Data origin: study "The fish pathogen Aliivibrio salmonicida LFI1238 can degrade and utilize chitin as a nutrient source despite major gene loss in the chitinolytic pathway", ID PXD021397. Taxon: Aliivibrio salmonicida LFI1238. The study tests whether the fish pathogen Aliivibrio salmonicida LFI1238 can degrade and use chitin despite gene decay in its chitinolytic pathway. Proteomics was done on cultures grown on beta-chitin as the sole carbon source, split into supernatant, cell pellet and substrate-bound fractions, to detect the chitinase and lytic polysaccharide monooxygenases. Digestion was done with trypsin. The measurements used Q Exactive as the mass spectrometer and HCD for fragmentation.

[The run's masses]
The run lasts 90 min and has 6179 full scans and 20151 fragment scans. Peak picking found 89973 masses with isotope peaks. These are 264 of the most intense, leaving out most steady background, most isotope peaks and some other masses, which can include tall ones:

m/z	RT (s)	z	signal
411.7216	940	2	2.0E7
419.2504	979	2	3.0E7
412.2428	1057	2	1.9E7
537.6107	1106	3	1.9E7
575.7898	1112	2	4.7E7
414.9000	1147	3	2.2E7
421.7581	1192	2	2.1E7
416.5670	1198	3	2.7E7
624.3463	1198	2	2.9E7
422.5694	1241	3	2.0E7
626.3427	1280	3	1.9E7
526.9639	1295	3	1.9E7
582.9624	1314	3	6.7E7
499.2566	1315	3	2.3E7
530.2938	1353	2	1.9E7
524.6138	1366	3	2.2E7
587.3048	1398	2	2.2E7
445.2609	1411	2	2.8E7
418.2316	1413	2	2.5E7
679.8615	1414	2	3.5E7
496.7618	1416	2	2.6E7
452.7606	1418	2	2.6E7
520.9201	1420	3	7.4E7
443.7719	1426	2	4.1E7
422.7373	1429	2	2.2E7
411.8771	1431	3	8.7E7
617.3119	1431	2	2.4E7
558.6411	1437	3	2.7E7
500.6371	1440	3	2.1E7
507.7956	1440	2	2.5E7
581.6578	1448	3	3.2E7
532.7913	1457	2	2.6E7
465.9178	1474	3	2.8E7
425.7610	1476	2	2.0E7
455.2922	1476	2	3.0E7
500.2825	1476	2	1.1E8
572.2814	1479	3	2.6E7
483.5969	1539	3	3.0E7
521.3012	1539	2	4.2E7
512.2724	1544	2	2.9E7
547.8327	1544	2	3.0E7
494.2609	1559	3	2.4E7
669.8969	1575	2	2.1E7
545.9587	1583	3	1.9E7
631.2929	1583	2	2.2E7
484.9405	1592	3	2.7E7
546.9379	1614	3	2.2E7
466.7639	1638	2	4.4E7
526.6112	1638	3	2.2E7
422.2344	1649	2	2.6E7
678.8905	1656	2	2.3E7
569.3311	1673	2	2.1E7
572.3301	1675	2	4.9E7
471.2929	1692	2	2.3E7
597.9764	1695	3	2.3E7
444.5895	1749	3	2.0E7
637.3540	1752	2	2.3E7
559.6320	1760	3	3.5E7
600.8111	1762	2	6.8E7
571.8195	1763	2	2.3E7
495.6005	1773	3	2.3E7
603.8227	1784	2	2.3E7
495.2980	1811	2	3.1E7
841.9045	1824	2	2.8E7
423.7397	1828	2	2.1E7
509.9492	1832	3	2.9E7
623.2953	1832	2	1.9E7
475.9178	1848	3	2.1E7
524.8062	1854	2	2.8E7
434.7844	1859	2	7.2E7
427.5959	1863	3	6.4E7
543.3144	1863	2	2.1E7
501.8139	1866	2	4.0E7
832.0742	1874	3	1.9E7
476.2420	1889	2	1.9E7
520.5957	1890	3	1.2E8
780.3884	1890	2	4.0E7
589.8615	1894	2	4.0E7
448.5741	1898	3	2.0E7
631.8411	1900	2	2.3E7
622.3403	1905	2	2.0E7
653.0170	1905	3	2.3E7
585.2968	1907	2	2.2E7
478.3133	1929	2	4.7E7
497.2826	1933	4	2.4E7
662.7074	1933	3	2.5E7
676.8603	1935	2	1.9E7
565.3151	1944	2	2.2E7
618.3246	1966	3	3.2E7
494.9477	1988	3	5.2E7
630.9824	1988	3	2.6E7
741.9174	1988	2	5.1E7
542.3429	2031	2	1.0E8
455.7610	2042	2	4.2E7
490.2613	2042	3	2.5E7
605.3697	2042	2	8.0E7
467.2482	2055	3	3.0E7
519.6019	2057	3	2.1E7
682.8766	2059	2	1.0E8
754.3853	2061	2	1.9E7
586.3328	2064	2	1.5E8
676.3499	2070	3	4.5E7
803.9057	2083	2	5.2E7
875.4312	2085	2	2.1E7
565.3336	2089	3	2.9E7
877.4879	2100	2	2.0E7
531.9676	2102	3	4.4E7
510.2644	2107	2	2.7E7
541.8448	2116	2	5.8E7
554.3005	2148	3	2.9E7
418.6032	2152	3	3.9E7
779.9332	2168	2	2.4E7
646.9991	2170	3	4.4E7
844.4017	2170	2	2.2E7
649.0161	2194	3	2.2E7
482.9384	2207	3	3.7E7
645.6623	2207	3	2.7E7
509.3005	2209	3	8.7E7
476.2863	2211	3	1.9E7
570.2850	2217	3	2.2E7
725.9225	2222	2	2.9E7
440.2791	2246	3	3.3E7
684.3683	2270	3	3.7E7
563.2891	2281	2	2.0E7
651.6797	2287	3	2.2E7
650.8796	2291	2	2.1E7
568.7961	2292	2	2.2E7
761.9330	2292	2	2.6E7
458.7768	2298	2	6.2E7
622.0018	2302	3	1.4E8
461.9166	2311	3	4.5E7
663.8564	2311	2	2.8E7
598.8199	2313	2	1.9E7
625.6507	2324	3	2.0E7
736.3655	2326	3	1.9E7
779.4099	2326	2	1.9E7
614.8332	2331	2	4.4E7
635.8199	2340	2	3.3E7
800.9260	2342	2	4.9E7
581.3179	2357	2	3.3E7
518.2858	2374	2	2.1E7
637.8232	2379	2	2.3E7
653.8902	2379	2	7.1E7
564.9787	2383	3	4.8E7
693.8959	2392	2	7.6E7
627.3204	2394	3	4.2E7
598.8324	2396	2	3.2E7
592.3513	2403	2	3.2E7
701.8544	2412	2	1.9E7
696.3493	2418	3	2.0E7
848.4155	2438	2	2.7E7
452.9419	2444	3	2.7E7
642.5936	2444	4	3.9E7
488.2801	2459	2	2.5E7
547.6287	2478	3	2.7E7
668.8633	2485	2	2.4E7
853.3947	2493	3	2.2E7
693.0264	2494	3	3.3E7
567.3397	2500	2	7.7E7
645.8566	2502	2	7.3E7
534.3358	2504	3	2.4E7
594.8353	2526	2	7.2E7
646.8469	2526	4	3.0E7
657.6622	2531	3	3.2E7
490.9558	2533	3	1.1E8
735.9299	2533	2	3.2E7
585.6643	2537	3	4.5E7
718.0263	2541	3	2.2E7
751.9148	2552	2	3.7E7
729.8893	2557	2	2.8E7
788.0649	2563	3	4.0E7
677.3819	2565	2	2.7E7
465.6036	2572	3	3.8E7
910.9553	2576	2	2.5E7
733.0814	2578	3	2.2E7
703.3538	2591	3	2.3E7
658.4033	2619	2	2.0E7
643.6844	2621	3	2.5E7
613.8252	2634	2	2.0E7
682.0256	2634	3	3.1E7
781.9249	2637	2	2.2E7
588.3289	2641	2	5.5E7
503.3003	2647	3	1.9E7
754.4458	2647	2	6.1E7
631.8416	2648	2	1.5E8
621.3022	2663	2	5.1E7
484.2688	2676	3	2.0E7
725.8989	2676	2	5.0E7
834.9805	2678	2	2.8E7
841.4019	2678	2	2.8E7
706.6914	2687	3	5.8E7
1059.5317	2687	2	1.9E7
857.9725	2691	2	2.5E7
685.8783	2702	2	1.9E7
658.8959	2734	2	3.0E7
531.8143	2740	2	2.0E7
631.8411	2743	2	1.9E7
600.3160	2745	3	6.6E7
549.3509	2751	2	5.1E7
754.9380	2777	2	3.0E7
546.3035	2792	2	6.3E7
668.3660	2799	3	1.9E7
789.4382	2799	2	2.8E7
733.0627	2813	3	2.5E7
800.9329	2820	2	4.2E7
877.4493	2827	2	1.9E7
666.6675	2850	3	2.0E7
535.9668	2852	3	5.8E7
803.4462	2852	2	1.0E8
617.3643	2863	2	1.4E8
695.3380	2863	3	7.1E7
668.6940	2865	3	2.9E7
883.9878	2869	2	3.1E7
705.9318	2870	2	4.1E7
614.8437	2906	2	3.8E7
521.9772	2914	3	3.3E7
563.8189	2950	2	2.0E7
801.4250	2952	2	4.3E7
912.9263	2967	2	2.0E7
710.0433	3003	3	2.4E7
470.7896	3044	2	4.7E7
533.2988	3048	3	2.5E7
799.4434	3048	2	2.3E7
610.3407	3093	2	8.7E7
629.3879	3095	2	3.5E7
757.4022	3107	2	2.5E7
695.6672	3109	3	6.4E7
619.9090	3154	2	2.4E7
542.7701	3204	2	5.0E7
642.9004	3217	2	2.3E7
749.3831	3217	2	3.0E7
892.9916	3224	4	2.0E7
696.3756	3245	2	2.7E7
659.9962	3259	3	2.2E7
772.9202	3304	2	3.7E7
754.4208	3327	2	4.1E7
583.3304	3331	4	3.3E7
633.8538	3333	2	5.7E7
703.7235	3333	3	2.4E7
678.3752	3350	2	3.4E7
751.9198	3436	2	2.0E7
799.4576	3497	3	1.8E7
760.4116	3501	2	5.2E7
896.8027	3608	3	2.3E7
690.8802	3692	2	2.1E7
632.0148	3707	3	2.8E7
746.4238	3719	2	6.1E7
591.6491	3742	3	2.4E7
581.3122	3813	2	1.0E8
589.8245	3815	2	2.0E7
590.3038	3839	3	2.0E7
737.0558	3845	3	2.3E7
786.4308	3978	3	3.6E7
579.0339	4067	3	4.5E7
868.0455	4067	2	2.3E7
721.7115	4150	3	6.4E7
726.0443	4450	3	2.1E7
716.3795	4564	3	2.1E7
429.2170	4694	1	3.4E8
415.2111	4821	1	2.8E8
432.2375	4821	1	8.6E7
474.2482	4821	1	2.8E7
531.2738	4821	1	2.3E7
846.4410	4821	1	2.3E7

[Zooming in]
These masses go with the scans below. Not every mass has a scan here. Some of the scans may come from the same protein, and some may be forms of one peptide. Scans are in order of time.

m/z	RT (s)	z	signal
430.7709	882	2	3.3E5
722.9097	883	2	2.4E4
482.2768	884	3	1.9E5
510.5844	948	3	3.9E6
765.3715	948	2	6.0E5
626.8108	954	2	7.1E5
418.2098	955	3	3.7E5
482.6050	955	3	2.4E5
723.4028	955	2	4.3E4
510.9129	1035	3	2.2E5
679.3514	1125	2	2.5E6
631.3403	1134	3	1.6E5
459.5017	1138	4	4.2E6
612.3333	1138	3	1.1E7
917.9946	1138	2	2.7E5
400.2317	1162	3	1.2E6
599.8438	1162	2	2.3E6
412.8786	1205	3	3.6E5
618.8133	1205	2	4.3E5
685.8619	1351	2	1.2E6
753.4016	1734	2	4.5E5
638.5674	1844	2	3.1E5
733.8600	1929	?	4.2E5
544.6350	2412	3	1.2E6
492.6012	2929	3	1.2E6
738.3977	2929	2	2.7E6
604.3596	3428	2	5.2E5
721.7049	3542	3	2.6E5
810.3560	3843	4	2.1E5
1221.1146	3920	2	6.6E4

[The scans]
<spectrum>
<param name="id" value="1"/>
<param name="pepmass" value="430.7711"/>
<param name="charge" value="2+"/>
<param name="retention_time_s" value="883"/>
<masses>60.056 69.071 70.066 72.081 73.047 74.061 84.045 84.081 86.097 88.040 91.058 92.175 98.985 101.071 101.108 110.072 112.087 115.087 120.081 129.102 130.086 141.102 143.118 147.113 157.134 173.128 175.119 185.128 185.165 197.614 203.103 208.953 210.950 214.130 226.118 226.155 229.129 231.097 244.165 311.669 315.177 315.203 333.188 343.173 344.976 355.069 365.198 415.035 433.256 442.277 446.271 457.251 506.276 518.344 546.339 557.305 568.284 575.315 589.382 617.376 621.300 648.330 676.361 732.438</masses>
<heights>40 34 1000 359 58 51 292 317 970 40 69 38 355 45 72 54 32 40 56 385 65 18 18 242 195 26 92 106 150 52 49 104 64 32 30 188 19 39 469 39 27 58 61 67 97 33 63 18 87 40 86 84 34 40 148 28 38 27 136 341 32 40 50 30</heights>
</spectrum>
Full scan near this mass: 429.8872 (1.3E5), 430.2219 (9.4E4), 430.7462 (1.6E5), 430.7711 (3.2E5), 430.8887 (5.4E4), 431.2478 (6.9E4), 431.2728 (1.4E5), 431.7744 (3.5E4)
Candidate peptides:
1. RYIIAPK (0.95)
Peak labels: 70.066 [Imm-P], 84.081 [Imm-K-NH3], 86.097 [Imm-L/I], 101.108 [Imm-K], 112.087 [Imm-R-NH3], 129.102 [y1-H2O], 130.086 [y1-NH3], 147.113 [y1], 226.155 [y2-H2O], 244.165 [y2], 315.203 [y3], 433.256 [b3], 518.344 [a4], 546.339 [b4], 589.382 [a5], 617.376 [b5]
Likely also present: IATEIASR, charge 2, m/z 430.75; its peaks: 175.119 [y1], 185.128 [b2], 333.188 [y3], 446.271 [y4], 575.315 [y5], 676.361 [y6]

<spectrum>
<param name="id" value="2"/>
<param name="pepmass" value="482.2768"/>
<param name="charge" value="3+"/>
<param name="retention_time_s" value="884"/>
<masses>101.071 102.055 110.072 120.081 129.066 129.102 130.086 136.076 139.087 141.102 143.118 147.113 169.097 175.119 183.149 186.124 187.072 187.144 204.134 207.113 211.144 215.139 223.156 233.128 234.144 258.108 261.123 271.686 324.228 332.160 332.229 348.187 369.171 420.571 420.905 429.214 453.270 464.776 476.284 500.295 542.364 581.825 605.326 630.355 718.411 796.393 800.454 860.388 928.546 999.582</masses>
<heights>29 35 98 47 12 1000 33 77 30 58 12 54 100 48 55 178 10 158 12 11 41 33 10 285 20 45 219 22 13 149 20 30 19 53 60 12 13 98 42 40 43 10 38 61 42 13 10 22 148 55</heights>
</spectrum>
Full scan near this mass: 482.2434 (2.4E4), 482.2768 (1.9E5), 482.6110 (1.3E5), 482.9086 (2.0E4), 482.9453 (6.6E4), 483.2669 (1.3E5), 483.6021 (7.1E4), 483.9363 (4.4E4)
Candidate peptides:
1. GKPYAPLLEKNSK (0.99)
Peak labels: 102.055 [Imm-E], 129.102 [y1-H2O], 130.086 [y1-NH3], 136.076 [Imm-Y], 147.113 [y1], 169.097 [b2-NH3], 186.124 [b2], 234.144 [y2], 324.228 [int PLL], 332.160 [int PYA], 348.187 [y3], 420.571 [y11+++], 420.905 [y11+++ isotope], 429.214 [b4-NH3], 453.270 [int PLLE], 464.776 [y8++], 476.284 [y4], 500.295 [y9++], 581.825 [y10++], 605.326 [y5], 630.355 [y11++], 718.411 [y6], 928.546 [y8], 999.582 [y9]

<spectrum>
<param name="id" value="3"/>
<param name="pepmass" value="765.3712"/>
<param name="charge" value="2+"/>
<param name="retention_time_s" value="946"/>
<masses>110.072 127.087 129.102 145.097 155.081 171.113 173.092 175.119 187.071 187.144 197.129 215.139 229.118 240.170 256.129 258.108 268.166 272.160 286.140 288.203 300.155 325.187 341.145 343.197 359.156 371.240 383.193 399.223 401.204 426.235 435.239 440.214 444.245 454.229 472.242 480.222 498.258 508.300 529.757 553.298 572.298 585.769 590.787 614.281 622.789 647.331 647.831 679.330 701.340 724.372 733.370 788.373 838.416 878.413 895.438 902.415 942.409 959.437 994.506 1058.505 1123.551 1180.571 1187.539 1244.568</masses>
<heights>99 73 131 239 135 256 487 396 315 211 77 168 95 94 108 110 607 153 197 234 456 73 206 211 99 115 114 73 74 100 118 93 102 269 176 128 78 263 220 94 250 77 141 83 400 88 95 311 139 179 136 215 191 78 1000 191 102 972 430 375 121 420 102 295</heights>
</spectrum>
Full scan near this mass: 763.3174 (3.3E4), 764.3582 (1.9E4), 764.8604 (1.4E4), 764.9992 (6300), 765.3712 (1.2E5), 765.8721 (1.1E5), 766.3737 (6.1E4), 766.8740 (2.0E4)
Candidate peptides:
1. ATIGEVGNSEHM[Oxidation]LR (0.99)
Peak labels: 110.072 [Imm-H], 145.097 [a2], 155.081 [b2-H2O], 171.113 [int IG], 173.092 [b2], 175.119 [y1], 187.071 [int GE], 187.144 [int TI-CO], 197.129 [int TI-H2O], 215.139 [int TI], 229.118 [int EV], 268.166 [b3-H2O], 272.160 [int TIG], 286.140 [int GEV], 288.203 [y2], 300.155 [int IGE], 325.187 [b4-H2O], 343.197 [b4], 371.240 [y3-CH4SO], 399.223 [int IGEV], 401.204 [int TIGE], 435.239 [y3], 444.245 [a5], 454.229 [b5-H2O], 472.242 [b5], 480.222 [y8++], 508.300 [y4-CH4SO], 529.757 [y9++], 553.298 [b6-H2O], 572.298 [y4], 585.769 [y10-NH3++], 590.787 [y11-CH4SO++], 614.281 [y11-NH3++], 622.789 [y11++], 647.331 [y12-CH4SO++], 647.831 [y12-CH4SO++ isotope], 679.330 [y12++], 701.340 [y5], 724.372 [y6-CH4SO], 733.370 [precursor-CH4SO++], 788.373 [y6], 838.416 [y7-CH4SO], 895.438 [y8-CH4SO], 902.415 [y7], 942.409 [y8-NH3], 959.437 [y8], 994.506 [y9-CH4SO], 1058.505 [y9], 1123.551 [y10-CH4SO], 1180.571 [y11-CH4SO], 1187.539 [y10], 1244.568 [y11]

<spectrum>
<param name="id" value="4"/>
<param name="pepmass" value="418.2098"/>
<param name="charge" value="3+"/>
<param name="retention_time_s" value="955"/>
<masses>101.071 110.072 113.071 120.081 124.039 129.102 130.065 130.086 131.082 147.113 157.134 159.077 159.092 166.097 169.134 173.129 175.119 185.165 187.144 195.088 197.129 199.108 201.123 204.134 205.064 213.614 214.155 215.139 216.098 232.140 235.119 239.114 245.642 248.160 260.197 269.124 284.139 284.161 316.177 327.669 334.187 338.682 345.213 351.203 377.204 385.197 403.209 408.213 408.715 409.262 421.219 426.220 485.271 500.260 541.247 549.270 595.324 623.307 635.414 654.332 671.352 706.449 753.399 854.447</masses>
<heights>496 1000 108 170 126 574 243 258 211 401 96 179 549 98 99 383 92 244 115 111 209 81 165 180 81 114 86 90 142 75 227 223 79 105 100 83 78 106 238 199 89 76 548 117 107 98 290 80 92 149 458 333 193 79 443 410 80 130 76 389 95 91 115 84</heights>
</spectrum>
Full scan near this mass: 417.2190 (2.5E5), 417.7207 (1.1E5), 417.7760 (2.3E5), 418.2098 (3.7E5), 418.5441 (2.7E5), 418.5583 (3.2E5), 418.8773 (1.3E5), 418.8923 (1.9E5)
Candidate peptides:
1. HPVSPWGM[Oxidation]PTK (0.99)
Peak labels: 110.072 [Imm-H], 129.102 [y1-H2O], 130.086 [y1-NH3], 147.113 [y1], 159.092 [Imm-W], 235.119 [b2], 248.160 [y2], 284.161 [int PVS], 316.177 [b3-H2O], 334.187 [b3], 345.213 [y3], 403.209 [b4-H2O], 421.219 [b4], 485.271 [y5-CH4SO], 500.260 [b5-H2O], 549.270 [y5], 671.352 [y6-CH4SO]
Likely also present: ASQLTVIDGHGR, charge 3, m/z 418.56; its peaks: 159.077 [b2], 175.119 [y1], 232.140 [y2], 426.220 [y4], 541.247 [y5], 654.332 [y6], 753.399 [y7], 854.447 [y8]

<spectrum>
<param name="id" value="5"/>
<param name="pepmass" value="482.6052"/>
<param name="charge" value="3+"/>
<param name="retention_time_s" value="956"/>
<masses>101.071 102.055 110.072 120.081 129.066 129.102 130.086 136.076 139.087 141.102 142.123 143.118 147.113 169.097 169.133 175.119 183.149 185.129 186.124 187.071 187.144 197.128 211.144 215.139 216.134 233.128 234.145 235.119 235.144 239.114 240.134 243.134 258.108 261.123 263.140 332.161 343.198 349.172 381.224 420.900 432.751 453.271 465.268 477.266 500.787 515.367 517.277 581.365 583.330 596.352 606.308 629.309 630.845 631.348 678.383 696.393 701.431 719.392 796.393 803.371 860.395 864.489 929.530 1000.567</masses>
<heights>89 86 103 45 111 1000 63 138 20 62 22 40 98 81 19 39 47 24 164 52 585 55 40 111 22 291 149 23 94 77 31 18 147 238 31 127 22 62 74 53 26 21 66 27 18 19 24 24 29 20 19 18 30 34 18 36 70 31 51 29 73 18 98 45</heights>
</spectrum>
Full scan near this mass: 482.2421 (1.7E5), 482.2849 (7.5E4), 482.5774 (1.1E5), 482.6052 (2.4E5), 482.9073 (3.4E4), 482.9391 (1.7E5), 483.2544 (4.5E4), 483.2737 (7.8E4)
Against scan 2, the neutral mass is about 0.99 Da heavier. Recurring here: scan 2's b2, y1 and y2. Shifted by that mass: scan 2's y3 to 349.172, y4 to 477.266, y5 to 606.308, y6 to 719.392, y8 to 929.530.
Candidate peptides:
1. GKPYAPLLEKN[Deamidated]SK (0.99)
Peak labels: 102.055 [Imm-E], 129.102 [y1-H2O], 130.086 [y1-NH3], 136.076 [Imm-Y], 147.113 [y1], 169.097 [b2-NH3], 186.124 [b2], 216.134 [y2-H2O], 234.145 [y2], 332.161 [int PYA], 349.172 [y3], 420.900 [y11+++], 453.271 [int PLLE], 465.268 [y8++], 477.266 [y4], 500.787 [y9++], 517.277 [b5], 581.365 [int PLLEK], 606.308 [y5], 630.845 [y11++], 631.348 [y11++ isotope], 696.393 [int PLLEKN[Deamidated]], 719.392 [y6], 929.530 [y8], 1000.567 [y9]

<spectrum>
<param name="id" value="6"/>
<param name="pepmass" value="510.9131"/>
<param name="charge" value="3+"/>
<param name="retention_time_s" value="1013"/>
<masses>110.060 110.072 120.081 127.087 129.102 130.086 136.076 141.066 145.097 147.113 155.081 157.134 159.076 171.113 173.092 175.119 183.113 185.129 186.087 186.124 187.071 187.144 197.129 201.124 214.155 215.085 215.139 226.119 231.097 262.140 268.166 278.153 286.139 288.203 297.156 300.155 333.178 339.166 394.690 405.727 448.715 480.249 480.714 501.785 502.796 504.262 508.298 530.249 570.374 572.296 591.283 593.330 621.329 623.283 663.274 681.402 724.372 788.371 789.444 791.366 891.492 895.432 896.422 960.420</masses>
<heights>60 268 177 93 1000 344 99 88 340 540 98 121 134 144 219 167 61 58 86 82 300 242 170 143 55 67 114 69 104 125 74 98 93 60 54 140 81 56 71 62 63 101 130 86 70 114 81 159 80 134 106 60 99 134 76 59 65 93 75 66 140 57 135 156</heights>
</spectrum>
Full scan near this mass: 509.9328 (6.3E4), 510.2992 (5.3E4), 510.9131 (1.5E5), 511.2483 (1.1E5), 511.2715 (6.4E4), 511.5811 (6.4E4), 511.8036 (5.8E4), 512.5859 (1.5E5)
Relative to scan 3, this peptide measures about 0.99 Da heavier. The peaks in common include that scan's b2, y1, y2, y4 and y6. Moved by the same mass, divided by the ion's charge: that scan's y8 to 960.420, y8++ to 480.714, y9++ to 530.249, y11++ to 623.283.
Candidate peptides:
1. ATIGEVGN[Deamidated]SEHM[Oxidation]LR (0.98)
Peak labels: 110.072 [Imm-H], 145.097 [a2], 155.081 [b2-H2O], 173.092 [b2], 175.119 [y1], 268.166 [b3-H2O], 286.139 [int GEV], 288.203 [y2], 300.155 [int IGE], 394.690 [y6++], 448.715 [y8-CH4SO++], 480.714 [y8++], 508.298 [y4-CH4SO], 530.249 [y9++], 572.296 [y4], 591.283 [y11-CH4SO++], 623.283 [y11++], 724.372 [y6-CH4SO], 788.371 [y6], 896.422 [y8-CH4SO], 960.420 [y8]

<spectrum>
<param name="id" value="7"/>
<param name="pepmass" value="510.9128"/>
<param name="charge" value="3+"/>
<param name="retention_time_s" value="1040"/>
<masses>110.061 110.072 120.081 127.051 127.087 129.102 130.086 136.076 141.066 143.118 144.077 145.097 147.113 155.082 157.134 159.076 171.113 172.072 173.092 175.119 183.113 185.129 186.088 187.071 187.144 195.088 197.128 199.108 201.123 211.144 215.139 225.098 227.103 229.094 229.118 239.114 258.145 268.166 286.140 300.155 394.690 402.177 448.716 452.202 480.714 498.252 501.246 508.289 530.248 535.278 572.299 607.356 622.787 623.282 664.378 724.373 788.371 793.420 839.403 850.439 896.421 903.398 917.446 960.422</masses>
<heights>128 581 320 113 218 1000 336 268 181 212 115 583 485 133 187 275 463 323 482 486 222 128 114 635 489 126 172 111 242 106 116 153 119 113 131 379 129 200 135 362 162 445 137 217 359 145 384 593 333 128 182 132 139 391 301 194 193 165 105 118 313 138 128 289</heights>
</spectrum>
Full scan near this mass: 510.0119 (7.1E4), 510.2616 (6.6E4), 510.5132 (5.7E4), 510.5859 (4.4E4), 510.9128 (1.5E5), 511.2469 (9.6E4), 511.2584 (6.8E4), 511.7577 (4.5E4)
Same precursor as scan 6 and at about the same time. Shared peaks include scan 6's y1, y4, y6, y6++, y8, y8++, y9++ and y11++.
Candidate peptides:
1. ATIGEVGN[Deamidated]SEHM[Oxidation]LR (0.99)
Peak labels: 110.072 [Imm-H], 145.097 [a2], 155.082 [b2-H2O], 173.092 [b2], 175.119 [y1], 268.166 [b3-H2O], 286.140 [int GEV], 300.155 [int IGE], 394.690 [y6++], 448.716 [y8-CH4SO++], 452.202 [y7++], 480.714 [y8++], 498.252 [y9-CH4SO++], 530.248 [y9++], 572.299 [y4], 623.282 [y11++], 724.373 [y6-CH4SO], 788.371 [y6], 839.403 [y7-CH4SO], 896.421 [y8-CH4SO], 903.398 [y7], 960.422 [y8]

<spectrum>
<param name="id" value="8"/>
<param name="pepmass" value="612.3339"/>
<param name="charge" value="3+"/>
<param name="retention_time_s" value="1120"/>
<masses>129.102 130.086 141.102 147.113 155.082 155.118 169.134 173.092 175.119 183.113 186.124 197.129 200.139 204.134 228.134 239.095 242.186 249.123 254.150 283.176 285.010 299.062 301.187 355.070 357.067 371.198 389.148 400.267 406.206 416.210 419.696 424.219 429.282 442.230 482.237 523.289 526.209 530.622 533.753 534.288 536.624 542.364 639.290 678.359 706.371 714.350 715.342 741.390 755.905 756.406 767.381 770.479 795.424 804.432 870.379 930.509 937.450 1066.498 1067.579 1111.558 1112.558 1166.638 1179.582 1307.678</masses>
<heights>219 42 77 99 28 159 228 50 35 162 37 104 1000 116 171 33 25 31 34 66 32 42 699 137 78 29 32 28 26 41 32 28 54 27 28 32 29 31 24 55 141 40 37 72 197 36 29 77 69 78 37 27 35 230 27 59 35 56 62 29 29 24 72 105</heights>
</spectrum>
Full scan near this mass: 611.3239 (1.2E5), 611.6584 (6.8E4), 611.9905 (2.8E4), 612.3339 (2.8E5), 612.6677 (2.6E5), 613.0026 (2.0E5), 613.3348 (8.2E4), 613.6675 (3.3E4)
Candidate peptides:
1. NIPVGSTVHC[Carbamidomethyl]VELKPGK (0.99)
Peak labels: 129.102 [y1-H2O], 130.086 [y1-NH3], 147.113 [y1], 155.082 [int PG], 169.134 [int PV-CO], 186.124 [y2-H2O], 197.129 [int PV], 200.139 [a2], 204.134 [y2], 228.134 [b2], 242.186 [int LK], 254.150 [int PVG], 283.176 [y3-H2O], 301.187 [y3], 389.148 [int C[Carbamidomethyl]VE], 429.282 [y4], 442.230 [int PVGST], 526.209 [int HC[Carbamidomethyl]VE], 534.288 [y9++], 536.624 [y15+++], 542.364 [y5], 706.371 [y13++], 755.905 [y14++], 756.406 [y14++ isotope], 770.479 [y7], 795.424 [y15-H2O++], 804.432 [y15++], 930.509 [y8], 1166.638 [y10]

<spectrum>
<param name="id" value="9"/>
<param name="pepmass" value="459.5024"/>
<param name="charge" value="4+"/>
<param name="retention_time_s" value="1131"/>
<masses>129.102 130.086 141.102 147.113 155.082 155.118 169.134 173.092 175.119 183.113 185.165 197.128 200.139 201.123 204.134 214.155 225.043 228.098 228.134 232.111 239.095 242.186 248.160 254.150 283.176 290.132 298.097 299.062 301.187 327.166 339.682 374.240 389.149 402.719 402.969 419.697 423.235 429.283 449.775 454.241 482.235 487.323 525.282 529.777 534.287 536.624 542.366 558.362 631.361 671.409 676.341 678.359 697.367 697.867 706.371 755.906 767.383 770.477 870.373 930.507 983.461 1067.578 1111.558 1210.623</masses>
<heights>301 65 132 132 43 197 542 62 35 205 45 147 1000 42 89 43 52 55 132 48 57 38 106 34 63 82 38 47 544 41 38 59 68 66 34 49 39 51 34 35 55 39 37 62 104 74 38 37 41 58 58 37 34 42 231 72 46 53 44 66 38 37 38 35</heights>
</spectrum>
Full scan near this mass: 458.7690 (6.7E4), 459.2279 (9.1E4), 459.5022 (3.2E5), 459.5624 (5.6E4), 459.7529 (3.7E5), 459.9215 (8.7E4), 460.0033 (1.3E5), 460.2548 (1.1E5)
Same neutral mass as scan 8, in a different charge state and at about the same time. The peaks in common include that scan's y4, y5, y7, y8, y9++, y13++, y14++ and y15+++.
Candidate peptides:
1. NIPVGSTVHC[Carbamidomethyl]VELKPGK (0.99)
Peak labels: 129.102 [y1-H2O], 130.086 [y1-NH3], 147.113 [y1], 155.082 [int PG], 169.134 [int PV-CO], 183.113 [int TV-H2O], 197.128 [int PV], 200.139 [a2], 201.123 [int TV], 204.134 [y2], 228.134 [b2], 242.186 [int LK], 254.150 [int PVG], 283.176 [y3-H2O], 298.097 [int HC[Carbamidomethyl]], 301.187 [y3], 389.149 [int C[Carbamidomethyl]VE], 402.719 [y15++++], 402.969 [y15++++ isotope], 423.235 [y11+++], 429.283 [y4], 525.282 [y9-H2O++], 534.287 [y9++], 536.624 [y15+++], 542.366 [y5], 671.409 [y6], 697.367 [y13-H2O++], 697.867 [y13-H2O++ isotope], 706.371 [y13++], 755.906 [y14++], 770.477 [y7], 930.507 [y8]

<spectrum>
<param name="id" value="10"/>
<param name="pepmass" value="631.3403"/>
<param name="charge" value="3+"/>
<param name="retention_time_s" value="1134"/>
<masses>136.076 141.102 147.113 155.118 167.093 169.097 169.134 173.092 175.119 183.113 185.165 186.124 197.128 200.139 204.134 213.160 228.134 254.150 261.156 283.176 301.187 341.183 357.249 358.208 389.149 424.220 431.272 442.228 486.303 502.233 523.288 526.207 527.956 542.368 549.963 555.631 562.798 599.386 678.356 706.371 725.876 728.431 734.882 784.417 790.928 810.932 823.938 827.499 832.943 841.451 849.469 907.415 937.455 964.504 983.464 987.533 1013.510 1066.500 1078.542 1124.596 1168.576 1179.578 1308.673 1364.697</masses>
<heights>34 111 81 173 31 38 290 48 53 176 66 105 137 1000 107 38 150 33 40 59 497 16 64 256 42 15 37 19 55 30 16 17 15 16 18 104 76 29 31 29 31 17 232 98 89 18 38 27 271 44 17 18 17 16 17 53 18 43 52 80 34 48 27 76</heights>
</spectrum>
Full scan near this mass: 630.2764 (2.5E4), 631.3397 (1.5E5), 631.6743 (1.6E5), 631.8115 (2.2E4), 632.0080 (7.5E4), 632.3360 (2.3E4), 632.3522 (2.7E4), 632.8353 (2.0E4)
Against scan 9, this peptide measures about 57.02 Da heavier. The peaks in common include scan 9's b2, y1, y2 and y3. Moved by the same mass: that scan's y4 to 486.303, y5 to 599.386, y6 to 728.431, y7 to 827.499, y8 to 987.533.
Candidate peptides:
1. NIPVGSTVHC[Carbamidomethyl]VELK[Carbamidomethyl]PGK (0.65)
2. NIPVGSTVHC[Carbamidomethyl]VELKPGK[Carbamidomethyl] (0.10)
3. none of these (0.25)
The peaks do not settle the modification site.
Peak labels, assuming the first: 147.113 [y1], 169.134 [int PV-CO], 186.124 [y2-H2O], 197.128 [int PV], 200.139 [a2], 204.134 [y2], 228.134 [b2], 254.150 [int PVG], 283.176 [y3-H2O], 301.187 [y3], 341.183 [int PVGS], 389.149 [int C[Carbamidomethyl]VE], 442.228 [int PVGST], 486.303 [y4], 502.233 [int C[Carbamidomethyl]VEL], 526.207 [int HC[Carbamidomethyl]VE], 555.631 [y15+++], 562.798 [y9++], 599.386 [y5], 706.371 [y12++], 725.876 [y13-H2O++], 728.431 [y6], 734.882 [y13++], 784.417 [y14++], 823.938 [y15-H2O++], 827.499 [y7], 832.943 [y15++], 987.533 [y8], 1124.596 [y9]

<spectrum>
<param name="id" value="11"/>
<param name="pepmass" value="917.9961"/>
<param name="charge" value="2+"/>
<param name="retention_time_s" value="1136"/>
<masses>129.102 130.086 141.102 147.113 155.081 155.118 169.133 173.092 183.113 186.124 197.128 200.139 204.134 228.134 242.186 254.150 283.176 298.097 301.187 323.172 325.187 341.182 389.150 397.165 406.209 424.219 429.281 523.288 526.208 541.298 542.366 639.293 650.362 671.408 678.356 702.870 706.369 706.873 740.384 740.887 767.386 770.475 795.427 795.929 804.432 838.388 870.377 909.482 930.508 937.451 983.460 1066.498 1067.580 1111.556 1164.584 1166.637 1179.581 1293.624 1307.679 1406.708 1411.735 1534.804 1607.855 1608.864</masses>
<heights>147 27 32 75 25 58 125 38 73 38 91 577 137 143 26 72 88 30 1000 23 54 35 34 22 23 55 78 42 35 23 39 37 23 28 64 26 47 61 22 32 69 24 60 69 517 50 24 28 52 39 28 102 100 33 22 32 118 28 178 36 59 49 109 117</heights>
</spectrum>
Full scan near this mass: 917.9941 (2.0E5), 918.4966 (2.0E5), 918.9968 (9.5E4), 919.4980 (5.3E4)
The same neutral mass as scan 8, in a different charge state and at about the same time. Recurring here: scan 8's y3, y4, y5, y7, y8, y10, y13++ and y15++.
Candidate peptides:
1. NIPVGSTVHC[Carbamidomethyl]VELKPGK (0.99)
Peak labels: 129.102 [y1-H2O], 130.086 [y1-NH3], 147.113 [y1], 155.081 [int PG], 169.133 [int PV-CO], 186.124 [y2-H2O], 197.128 [int PV], 200.139 [a2], 204.134 [y2], 228.134 [b2], 242.186 [int LK], 254.150 [int PVG], 283.176 [y3-H2O], 298.097 [int HC[Carbamidomethyl]], 301.187 [y3], 325.187 [b3], 341.182 [int PVGS], 389.150 [int C[Carbamidomethyl]VE], 397.165 [int VHC[Carbamidomethyl]], 429.281 [y4], 526.208 [int HC[Carbamidomethyl]VE], 541.298 [int PVGSTV], 542.366 [y5], 671.408 [y6], 706.369 [y13++], 706.873 [y13++ isotope], 770.475 [y7], 795.427 [y15-H2O++], 795.929 [y15-H2O++ isotope], 804.432 [y15++], 909.482 [precursor-NH3++], 930.508 [y8], 1164.584 [b11], 1166.637 [y10], 1293.624 [b12], 1406.708 [b13], 1411.735 [y13], 1534.804 [b14], 1607.855 [y15], 1608.864 [y15 isotope]

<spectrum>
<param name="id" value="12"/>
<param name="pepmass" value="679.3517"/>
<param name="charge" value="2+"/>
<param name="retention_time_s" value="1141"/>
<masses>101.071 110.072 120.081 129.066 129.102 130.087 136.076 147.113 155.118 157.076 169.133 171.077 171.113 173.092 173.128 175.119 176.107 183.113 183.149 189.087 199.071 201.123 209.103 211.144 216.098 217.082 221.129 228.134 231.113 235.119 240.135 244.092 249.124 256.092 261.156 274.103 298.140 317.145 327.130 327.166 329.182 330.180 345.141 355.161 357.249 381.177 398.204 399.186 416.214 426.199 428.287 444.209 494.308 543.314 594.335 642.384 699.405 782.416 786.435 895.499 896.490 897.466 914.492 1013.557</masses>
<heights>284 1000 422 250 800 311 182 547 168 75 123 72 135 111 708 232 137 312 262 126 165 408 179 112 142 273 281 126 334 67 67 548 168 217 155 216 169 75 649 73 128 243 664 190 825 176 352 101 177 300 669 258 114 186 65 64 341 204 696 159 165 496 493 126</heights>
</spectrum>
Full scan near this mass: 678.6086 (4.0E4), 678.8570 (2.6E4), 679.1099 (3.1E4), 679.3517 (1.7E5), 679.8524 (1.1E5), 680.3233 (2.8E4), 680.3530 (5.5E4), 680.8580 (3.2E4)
Candidate peptides:
1. AGDTVQSGVDAPIK (0.99)
Peak labels: 101.071 [a2], 129.066 [b2], 129.102 [y1-H2O], 130.087 [y1-NH3], 147.113 [y1], 173.128 [int TV-CO], 183.113 [int TV-H2O], 183.149 [int PI-CO], 189.087 [int DT-CO], 199.071 [int DT-H2O], 201.123 [int TV], 211.144 [int PI], 216.098 [a3], 217.082 [int DT], 228.134 [int VQ], 244.092 [b3], 256.092 [int GDT-H2O], 274.103 [int GDT], 317.145 [a4], 327.130 [b4-H2O], 329.182 [int TVQ], 345.141 [b4], 357.249 [y3], 416.214 [a5], 426.199 [b5-H2O], 428.287 [y4], 444.209 [b5], 543.314 [y5], 642.384 [y6], 699.405 [y7], 786.435 [y8], 896.490 [y9-H2O], 897.466 [y9-NH3], 914.492 [y9], 1013.557 [y10]

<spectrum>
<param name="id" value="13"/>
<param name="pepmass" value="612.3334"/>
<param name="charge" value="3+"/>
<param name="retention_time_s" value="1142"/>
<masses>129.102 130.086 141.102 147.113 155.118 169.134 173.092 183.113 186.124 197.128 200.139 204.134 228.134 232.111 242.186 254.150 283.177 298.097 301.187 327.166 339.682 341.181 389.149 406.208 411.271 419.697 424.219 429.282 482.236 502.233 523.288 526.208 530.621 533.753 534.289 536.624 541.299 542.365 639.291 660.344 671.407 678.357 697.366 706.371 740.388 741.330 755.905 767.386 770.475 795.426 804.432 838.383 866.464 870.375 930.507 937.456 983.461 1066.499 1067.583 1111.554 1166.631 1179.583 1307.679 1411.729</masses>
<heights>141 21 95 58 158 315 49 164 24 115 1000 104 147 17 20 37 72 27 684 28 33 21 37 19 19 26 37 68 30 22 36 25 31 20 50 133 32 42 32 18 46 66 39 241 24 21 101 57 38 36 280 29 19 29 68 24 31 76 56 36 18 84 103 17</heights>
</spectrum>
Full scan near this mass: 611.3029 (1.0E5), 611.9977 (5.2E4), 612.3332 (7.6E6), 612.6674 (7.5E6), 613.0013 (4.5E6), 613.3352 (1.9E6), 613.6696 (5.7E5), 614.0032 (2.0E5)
Same neutral mass as scan 11, in a different charge state and at about the same time. Recurring here: scan 11's y5, y6, y7, y8, y10, y13, y13++ and y15++.
Candidate peptides:
1. NIPVGSTVHC[Carbamidomethyl]VELKPGK (0.99)
Peak labels: 129.102 [y1-H2O], 130.086 [y1-NH3], 147.113 [y1], 169.134 [int PV-CO], 186.124 [y2-H2O], 197.128 [int PV], 200.139 [a2], 204.134 [y2], 228.134 [b2], 242.186 [int LK], 254.150 [int PVG], 283.177 [y3-H2O], 298.097 [int HC[Carbamidomethyl]], 301.187 [y3], 341.181 [int PVGS], 389.149 [int C[Carbamidomethyl]VE], 411.271 [y4-H2O], 429.282 [y4], 502.233 [int C[Carbamidomethyl]VEL], 526.208 [int HC[Carbamidomethyl]VE], 534.289 [y9++], 536.624 [y15+++], 541.299 [int PVGSTV], 542.365 [y5], 671.407 [y6], 697.366 [y13-H2O++], 706.371 [y13++], 755.905 [y14++], 770.475 [y7], 795.426 [y15-H2O++], 804.432 [y15++], 930.507 [y8], 1166.631 [y10], 1411.729 [y13]

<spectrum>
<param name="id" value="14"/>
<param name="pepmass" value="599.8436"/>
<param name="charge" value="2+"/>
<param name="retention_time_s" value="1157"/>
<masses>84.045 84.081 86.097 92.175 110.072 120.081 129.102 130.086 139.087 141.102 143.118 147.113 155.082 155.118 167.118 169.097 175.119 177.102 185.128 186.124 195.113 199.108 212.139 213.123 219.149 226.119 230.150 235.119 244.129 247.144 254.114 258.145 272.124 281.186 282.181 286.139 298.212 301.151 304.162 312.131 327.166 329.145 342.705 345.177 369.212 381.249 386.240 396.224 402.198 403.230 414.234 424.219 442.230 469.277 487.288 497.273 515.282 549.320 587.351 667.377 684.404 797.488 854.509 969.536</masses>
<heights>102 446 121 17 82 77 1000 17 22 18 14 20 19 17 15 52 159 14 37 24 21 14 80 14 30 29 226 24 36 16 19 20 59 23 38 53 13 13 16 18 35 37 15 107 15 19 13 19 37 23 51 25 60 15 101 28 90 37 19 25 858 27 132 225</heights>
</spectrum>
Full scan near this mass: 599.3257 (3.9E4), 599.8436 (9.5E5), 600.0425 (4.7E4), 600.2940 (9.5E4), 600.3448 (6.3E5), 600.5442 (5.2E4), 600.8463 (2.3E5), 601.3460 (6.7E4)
Candidate peptides:
1. TKDGIPAIVER (0.99)
Peak labels: 84.045 [Imm-E-H2O], 84.081 [Imm-K-NH3], 86.097 [Imm-L/I], 141.102 [int PA-CO], 169.097 [int PA], 175.119 [y1], 185.128 [int AI], 212.139 [b2-H2O], 213.123 [b2-NH3], 230.150 [b2], 244.129 [int KD], 258.145 [b5++], 282.181 [int IPA], 286.139 [int DGI], 301.151 [int KDG], 304.162 [y2], 327.166 [b3-H2O], 342.705 [y6++], 345.177 [b3], 381.249 [int PAIV], 402.198 [b4], 403.230 [y3], 414.234 [int KDGI], 487.288 [a5], 497.273 [b5-H2O], 515.282 [b5], 549.320 [y10++], 587.351 [y5], 667.377 [y6-NH3], 684.404 [y6], 797.488 [y7], 854.509 [y8], 969.536 [y9]

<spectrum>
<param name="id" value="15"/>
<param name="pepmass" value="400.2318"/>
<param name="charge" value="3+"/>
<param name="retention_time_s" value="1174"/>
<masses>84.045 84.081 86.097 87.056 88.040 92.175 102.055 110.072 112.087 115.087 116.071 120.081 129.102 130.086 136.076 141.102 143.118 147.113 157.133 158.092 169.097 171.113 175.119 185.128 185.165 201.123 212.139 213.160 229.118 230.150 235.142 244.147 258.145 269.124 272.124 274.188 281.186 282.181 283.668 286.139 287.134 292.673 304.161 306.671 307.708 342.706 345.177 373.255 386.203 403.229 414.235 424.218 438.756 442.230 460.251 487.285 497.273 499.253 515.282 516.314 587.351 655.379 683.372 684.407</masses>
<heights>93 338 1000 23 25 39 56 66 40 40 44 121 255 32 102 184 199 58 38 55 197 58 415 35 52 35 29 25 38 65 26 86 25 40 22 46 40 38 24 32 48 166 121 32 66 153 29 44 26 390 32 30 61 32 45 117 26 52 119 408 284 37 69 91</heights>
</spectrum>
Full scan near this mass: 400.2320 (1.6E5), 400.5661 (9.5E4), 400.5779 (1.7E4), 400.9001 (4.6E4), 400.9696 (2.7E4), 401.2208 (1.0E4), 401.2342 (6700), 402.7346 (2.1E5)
The same neutral mass as scan 14, at another charge and at about the same time. Recurring here: that scan's b5, b5++, y1, y2, y3, y5, y6 and y6++.
Candidate peptides:
1. TKDGIPAIVER (0.99)
Peak labels: 84.045 [Imm-E-H2O], 84.081 [Imm-K-NH3], 86.097 [Imm-L/I], 88.040 [Imm-D], 102.055 [Imm-E], 112.087 [Imm-R-NH3], 141.102 [int PA-CO], 143.118 [int GI-CO], 157.133 [int AI-CO], 158.092 [y1-NH3], 169.097 [int PA], 171.113 [int GI], 175.119 [y1], 185.128 [int AI], 185.165 [int IV-CO], 201.123 [int VE-CO], 212.139 [b2-H2O], 213.160 [int IV], 229.118 [int VE], 230.150 [b2], 258.145 [b5++], 282.181 [int IPA], 286.139 [int DGI], 287.134 [y2-NH3], 304.161 [y2], 306.671 [b6++], 342.706 [y6++], 345.177 [b3], 386.203 [y3-NH3], 403.229 [y3], 414.235 [int KDGI], 487.285 [a5], 497.273 [b5-H2O], 515.282 [b5], 516.314 [y4], 587.351 [y5], 655.379 [a7], 683.372 [b7], 684.407 [y6]

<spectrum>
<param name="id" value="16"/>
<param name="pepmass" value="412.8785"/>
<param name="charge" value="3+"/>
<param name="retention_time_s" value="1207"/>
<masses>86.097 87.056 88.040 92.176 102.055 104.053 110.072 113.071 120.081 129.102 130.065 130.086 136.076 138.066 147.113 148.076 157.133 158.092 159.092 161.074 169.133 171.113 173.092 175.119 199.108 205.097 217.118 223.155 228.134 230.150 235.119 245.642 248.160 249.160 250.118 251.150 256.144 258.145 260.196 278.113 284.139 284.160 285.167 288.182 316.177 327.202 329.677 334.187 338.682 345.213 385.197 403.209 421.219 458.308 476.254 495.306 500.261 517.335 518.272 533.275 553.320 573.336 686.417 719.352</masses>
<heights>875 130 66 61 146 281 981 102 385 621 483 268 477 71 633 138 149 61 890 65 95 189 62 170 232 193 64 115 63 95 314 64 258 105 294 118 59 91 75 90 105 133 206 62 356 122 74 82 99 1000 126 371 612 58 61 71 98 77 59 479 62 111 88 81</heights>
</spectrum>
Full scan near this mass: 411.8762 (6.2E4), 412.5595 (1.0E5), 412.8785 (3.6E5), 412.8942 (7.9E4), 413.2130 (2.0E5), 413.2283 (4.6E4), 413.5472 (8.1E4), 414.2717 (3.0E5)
Relative to scan 4, this peptide measures about 15.99 Da lighter. Recurring here: scan 4's b2, b3, b4, y1, y2 and y3. Moved by the same mass: that scan's y5 to 533.275.
Candidate peptides:
1. HPVSPWGMPTK (0.99)
Peak labels: 104.053 [Imm-M], 110.072 [Imm-H], 129.102 [y1-H2O], 130.086 [y1-NH3], 147.113 [y1], 159.092 [Imm-W], 171.113 [int PT-CO], 199.108 [int PT], 230.150 [y2-H2O], 235.119 [b2], 248.160 [y2], 256.144 [int PW-CO], 284.139 [int PW], 284.160 [int PVS], 316.177 [b3-H2O], 327.202 [y3-H2O], 334.187 [b3], 345.213 [y3], 403.209 [b4-H2O], 421.219 [b4], 476.254 [y4], 500.261 [b5-H2O], 518.272 [b5], 533.275 [y5], 719.352 [y6]

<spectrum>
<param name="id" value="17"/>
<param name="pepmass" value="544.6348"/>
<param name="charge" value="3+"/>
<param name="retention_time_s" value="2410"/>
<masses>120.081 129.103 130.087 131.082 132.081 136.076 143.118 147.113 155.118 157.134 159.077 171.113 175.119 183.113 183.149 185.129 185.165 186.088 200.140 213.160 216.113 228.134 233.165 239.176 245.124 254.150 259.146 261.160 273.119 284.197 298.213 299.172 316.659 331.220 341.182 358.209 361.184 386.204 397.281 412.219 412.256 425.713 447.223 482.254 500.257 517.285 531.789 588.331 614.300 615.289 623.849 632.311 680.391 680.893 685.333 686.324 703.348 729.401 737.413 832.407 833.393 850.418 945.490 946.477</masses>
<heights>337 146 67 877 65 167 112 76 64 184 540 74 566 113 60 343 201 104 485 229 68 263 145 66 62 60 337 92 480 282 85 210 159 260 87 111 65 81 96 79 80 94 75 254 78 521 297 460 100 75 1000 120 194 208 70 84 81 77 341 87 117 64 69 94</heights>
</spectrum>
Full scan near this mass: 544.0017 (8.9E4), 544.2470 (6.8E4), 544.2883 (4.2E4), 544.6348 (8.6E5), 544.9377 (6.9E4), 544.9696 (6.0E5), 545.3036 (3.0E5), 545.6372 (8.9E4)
Candidate peptides:
1. SANIALVLFADGERR (0.99)
Peak labels: 120.081 [Imm-F], 131.082 [a2], 157.134 [int IA-CO], 159.077 [b2], 175.119 [y1], 185.129 [int IA], 185.165 [int LV-CO], 186.088 [int AN], 200.140 [int NI-CO], 213.160 [int LV], 228.134 [int NI], 233.165 [int LF-CO], 245.124 [a3], 259.146 [y4++], 261.160 [int LF], 273.119 [b3], 284.197 [int ALV], 298.213 [int IAL], 299.172 [int ANI], 316.659 [y5++], 331.220 [y2], 358.209 [a4], 386.204 [b4], 397.281 [int IALV], 412.256 [int NIAL], 425.713 [y7++], 447.223 [int LFAD], 482.254 [y8++], 500.257 [y4-NH3], 517.285 [y4], 531.789 [y9++], 588.331 [y10++], 614.300 [y5-H2O], 615.289 [y5-NH3], 623.849 [y11++], 632.311 [y5], 680.391 [y12++], 680.893 [y12++ isotope], 685.333 [y6-H2O], 686.324 [y6-NH3], 703.348 [y6], 737.413 [y13++], 832.407 [y7-H2O], 833.393 [y7-NH3], 850.418 [y7], 945.490 [y8-H2O], 946.477 [y8-NH3]

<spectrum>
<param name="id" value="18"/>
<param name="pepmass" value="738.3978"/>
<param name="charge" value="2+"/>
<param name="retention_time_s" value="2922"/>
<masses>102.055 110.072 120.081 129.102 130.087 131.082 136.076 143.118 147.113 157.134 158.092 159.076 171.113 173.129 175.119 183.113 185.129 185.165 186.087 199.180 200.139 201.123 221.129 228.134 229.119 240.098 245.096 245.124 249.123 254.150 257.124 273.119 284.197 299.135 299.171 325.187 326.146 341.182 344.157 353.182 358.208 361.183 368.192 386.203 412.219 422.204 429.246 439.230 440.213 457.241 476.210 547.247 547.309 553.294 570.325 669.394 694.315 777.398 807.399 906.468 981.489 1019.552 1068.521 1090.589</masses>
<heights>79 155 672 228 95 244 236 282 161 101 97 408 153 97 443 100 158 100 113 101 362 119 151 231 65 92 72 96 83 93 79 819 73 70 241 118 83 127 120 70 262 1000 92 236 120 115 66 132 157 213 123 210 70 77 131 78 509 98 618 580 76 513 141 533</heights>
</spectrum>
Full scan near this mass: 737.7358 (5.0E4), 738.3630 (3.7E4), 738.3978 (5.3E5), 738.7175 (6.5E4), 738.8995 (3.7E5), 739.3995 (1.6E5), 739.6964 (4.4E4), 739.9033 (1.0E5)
Against scan 17, this peptide measures about 156.10 Da lighter. The peaks in common include that scan's b2, b3, b4 and y1. Shifted by that mass: that scan's y4 to 361.183 (y3 here), y5 to 476.210 (y4 here), y6 to 547.247 (y5 here), y7 to 694.315 (y6 here).
Candidate peptides:
1. SANIALVLFADGER (0.99)
Peak labels: 102.055 [Imm-E], 120.081 [Imm-F], 131.082 [a2], 157.134 [int IA-CO], 158.092 [y1-NH3], 159.076 [b2], 175.119 [y1], 185.129 [int IA], 186.087 [int AN], 200.139 [int NI-CO], 228.134 [int NI], 245.124 [a3], 273.119 [b3], 284.197 [int ALV], 299.171 [int ANI], 344.157 [y3-NH3], 358.208 [a4], 361.183 [y3], 368.192 [b4-H2O], 386.203 [b4], 429.246 [a5], 439.230 [b5-H2O], 440.213 [b5-NH3], 457.241 [b5], 476.210 [y4], 547.247 [y5], 553.294 [b6-NH3], 570.325 [b6], 669.394 [b7], 694.315 [y6], 807.399 [y7], 906.468 [y8], 1019.552 [y9], 1090.589 [y10]

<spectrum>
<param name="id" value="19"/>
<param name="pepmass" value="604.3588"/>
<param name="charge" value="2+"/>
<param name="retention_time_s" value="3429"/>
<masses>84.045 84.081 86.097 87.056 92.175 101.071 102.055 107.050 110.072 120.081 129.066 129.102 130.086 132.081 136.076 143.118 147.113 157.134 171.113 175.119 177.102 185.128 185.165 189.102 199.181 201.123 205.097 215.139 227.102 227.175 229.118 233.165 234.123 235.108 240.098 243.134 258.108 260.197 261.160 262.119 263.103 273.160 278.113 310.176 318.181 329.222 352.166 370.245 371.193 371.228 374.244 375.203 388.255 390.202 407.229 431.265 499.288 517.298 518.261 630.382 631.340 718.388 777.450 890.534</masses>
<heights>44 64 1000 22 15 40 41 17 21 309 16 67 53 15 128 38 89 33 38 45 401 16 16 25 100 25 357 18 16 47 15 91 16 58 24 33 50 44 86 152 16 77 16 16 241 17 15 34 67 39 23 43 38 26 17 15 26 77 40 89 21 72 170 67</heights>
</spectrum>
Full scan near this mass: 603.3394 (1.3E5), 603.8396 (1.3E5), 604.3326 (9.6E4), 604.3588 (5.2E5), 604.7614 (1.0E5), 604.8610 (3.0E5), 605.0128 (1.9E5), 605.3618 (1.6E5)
Candidate peptides:
1. GFLLFLEQIK (0.99)
Peak labels: 84.045 [Imm-E-H2O], 84.081 [Imm-K-NH3], 86.097 [Imm-L/I], 101.071 [Imm-Q], 102.055 [Imm-E], 120.081 [Imm-F], 129.102 [y1-H2O], 130.086 [y1-NH3], 147.113 [y1], 177.102 [a2], 199.181 [int LL-CO], 205.097 [b2], 215.139 [int LE-CO], 227.175 [int LL], 233.165 [int FL-CO], 240.098 [int EQ-H2O], 243.134 [int LE], 258.108 [int EQ], 260.197 [y2], 261.160 [int FL], 318.181 [b3], 370.245 [y3-H2O], 371.193 [int LEQ], 371.228 [y3-NH3], 374.244 [int FLL], 388.255 [y3], 390.202 [int FLE], 431.265 [b4], 499.288 [y4-H2O], 517.298 [y4], 518.261 [int FLEQ], 630.382 [y5], 777.450 [y6], 890.534 [y7]

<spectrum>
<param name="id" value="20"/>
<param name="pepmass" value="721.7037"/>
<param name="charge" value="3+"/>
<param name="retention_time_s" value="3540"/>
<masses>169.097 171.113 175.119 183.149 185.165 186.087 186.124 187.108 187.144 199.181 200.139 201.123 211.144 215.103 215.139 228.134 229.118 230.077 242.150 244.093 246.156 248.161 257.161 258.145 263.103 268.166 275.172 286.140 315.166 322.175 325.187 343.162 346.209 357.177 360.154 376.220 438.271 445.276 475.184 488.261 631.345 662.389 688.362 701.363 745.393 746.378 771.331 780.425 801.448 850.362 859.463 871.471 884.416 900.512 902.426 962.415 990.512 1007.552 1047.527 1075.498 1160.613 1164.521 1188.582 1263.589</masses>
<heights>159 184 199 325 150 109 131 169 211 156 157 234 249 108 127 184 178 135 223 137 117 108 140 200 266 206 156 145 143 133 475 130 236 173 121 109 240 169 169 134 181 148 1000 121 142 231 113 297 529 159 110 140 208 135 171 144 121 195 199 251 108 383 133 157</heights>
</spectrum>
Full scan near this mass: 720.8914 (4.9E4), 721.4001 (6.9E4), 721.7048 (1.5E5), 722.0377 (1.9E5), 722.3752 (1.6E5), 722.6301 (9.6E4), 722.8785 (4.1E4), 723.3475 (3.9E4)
Candidate peptides:
1. EGKPFDDLFDVVLGADVAQK (0.99)
Peak labels: 242.150 [int LGA], 244.093 [int GAD], 257.161 [y2-H2O], 258.145 [y2-NH3], 275.172 [y2], 286.140 [int ADV], 315.166 [b3], 343.162 [int GADV], 346.209 [y3], 357.177 [int LGAD], 360.154 [int PFD], 445.276 [y4], 475.184 [int PFDD], 631.345 [y6], 688.362 [y7], 745.393 [y14++], 771.331 [b7-H2O], 801.448 [y8], 884.416 [b8-H2O], 900.512 [y9], 902.426 [b8], 1164.521 [b10], 1263.589 [b11]
Likely also present: MKGDIGVIGLAVMGQNLILNMNDHGFK, charge 4, m/z 722.13; its peaks: 488.261 [y4], 701.363 [b7], 871.471 [b9], 962.415 [y8], 1075.498 [y9], 1188.582 [y10]

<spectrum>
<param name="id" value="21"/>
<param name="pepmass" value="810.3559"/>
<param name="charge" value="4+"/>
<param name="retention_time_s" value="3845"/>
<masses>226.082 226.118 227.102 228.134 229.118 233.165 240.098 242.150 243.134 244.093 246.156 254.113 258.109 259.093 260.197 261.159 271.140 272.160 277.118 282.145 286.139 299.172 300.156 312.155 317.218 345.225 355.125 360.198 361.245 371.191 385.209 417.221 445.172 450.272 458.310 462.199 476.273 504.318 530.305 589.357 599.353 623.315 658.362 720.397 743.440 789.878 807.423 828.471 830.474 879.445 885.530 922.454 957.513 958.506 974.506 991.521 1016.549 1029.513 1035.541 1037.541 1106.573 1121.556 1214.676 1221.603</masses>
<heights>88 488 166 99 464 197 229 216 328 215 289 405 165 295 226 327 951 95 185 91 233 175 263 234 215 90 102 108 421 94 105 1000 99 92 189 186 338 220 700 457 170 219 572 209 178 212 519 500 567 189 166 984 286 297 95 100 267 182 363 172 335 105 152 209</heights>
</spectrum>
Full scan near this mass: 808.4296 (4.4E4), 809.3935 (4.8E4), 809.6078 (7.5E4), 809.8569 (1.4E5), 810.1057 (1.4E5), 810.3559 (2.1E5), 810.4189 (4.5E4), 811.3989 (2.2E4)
Candidate peptides: no reliable match

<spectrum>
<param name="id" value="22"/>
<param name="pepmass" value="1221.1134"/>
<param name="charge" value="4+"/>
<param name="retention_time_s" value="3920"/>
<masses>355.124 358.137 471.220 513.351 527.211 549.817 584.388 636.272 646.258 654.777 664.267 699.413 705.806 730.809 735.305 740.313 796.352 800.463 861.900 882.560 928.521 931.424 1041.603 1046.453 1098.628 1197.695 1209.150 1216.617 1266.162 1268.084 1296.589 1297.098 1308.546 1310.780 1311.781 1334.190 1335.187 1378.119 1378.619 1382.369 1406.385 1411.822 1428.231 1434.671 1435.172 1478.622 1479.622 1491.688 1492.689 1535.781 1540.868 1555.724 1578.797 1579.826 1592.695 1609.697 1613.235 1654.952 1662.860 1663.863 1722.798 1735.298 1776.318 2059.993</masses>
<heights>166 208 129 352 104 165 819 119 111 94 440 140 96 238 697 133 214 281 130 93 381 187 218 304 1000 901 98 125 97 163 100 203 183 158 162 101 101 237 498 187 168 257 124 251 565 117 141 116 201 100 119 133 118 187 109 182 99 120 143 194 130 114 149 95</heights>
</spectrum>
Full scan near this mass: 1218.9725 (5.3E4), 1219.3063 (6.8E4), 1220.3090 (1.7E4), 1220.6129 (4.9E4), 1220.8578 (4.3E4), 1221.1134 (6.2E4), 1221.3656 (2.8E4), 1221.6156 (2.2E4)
Candidate peptides: no reliable match

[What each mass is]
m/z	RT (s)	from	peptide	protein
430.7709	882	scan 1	RYIIAPK	rplB
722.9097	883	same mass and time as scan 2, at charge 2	GKPYAPLLEKNSK	rplB
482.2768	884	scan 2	GKPYAPLLEKNSK	rplB
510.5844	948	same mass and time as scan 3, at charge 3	ATIGEVGNSEHM[Oxidation]LR	rplB
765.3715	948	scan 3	ATIGEVGNSEHM[Oxidation]LR	rplB
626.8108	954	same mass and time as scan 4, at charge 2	HPVSPWGM[Oxidation]PTK	rplB
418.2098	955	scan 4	HPVSPWGM[Oxidation]PTK	rplB
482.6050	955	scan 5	GKPYAPLLEKN[Deamidated]SK	rplB
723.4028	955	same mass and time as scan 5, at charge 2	GKPYAPLLEKN[Deamidated]SK	rplB
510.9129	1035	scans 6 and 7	ATIGEVGN[Deamidated]SEHM[Oxidation]LR	rplB
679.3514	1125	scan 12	AGDTVQSGVDAPIK	rplB
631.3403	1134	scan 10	NIPVGSTVHC[Carbamidomethyl]VELK[Carbamidomethyl]PGK (uncertain)	rplB, if the peptide is right
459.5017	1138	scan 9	NIPVGSTVHC[Carbamidomethyl]VELKPGK	rplB
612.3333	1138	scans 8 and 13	NIPVGSTVHC[Carbamidomethyl]VELKPGK	rplB
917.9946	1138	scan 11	NIPVGSTVHC[Carbamidomethyl]VELKPGK	rplB
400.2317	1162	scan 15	TKDGIPAIVER	rplB
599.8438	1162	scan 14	TKDGIPAIVER	rplB
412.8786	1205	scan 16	HPVSPWGMPTK	rplB
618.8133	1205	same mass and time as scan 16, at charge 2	HPVSPWGMPTK	rplB
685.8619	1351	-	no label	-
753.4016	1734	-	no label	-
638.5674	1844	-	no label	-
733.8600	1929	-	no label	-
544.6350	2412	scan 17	SANIALVLFADGERR	rplB
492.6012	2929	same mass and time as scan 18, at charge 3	SANIALVLFADGER	rplB
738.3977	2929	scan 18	SANIALVLFADGER	rplB
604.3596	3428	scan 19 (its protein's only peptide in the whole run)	GFLLFLEQIK	smg (rests on one peptide)
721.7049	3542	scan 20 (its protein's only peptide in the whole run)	EGKPFDDLFDVVLGADVAQK	Predicted permease (B6ELP8) (rests on one peptide)
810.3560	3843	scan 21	no label	-
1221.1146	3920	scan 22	no label	-

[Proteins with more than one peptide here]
- Scans 1, 2, 3, 4, 5, 6, 7, 8, 9, 11, 12, 13, 14, 15, 16, 17 and 18: 9 peptides of Large ribosomal subunit protein uL2 (rplB, B6EPS8). These scans cover residues 27-39, 70-80, 88-108, 112-125, 134-150, 190-203 and 244-254 of its 274 residues. Scan 10 may belong here too.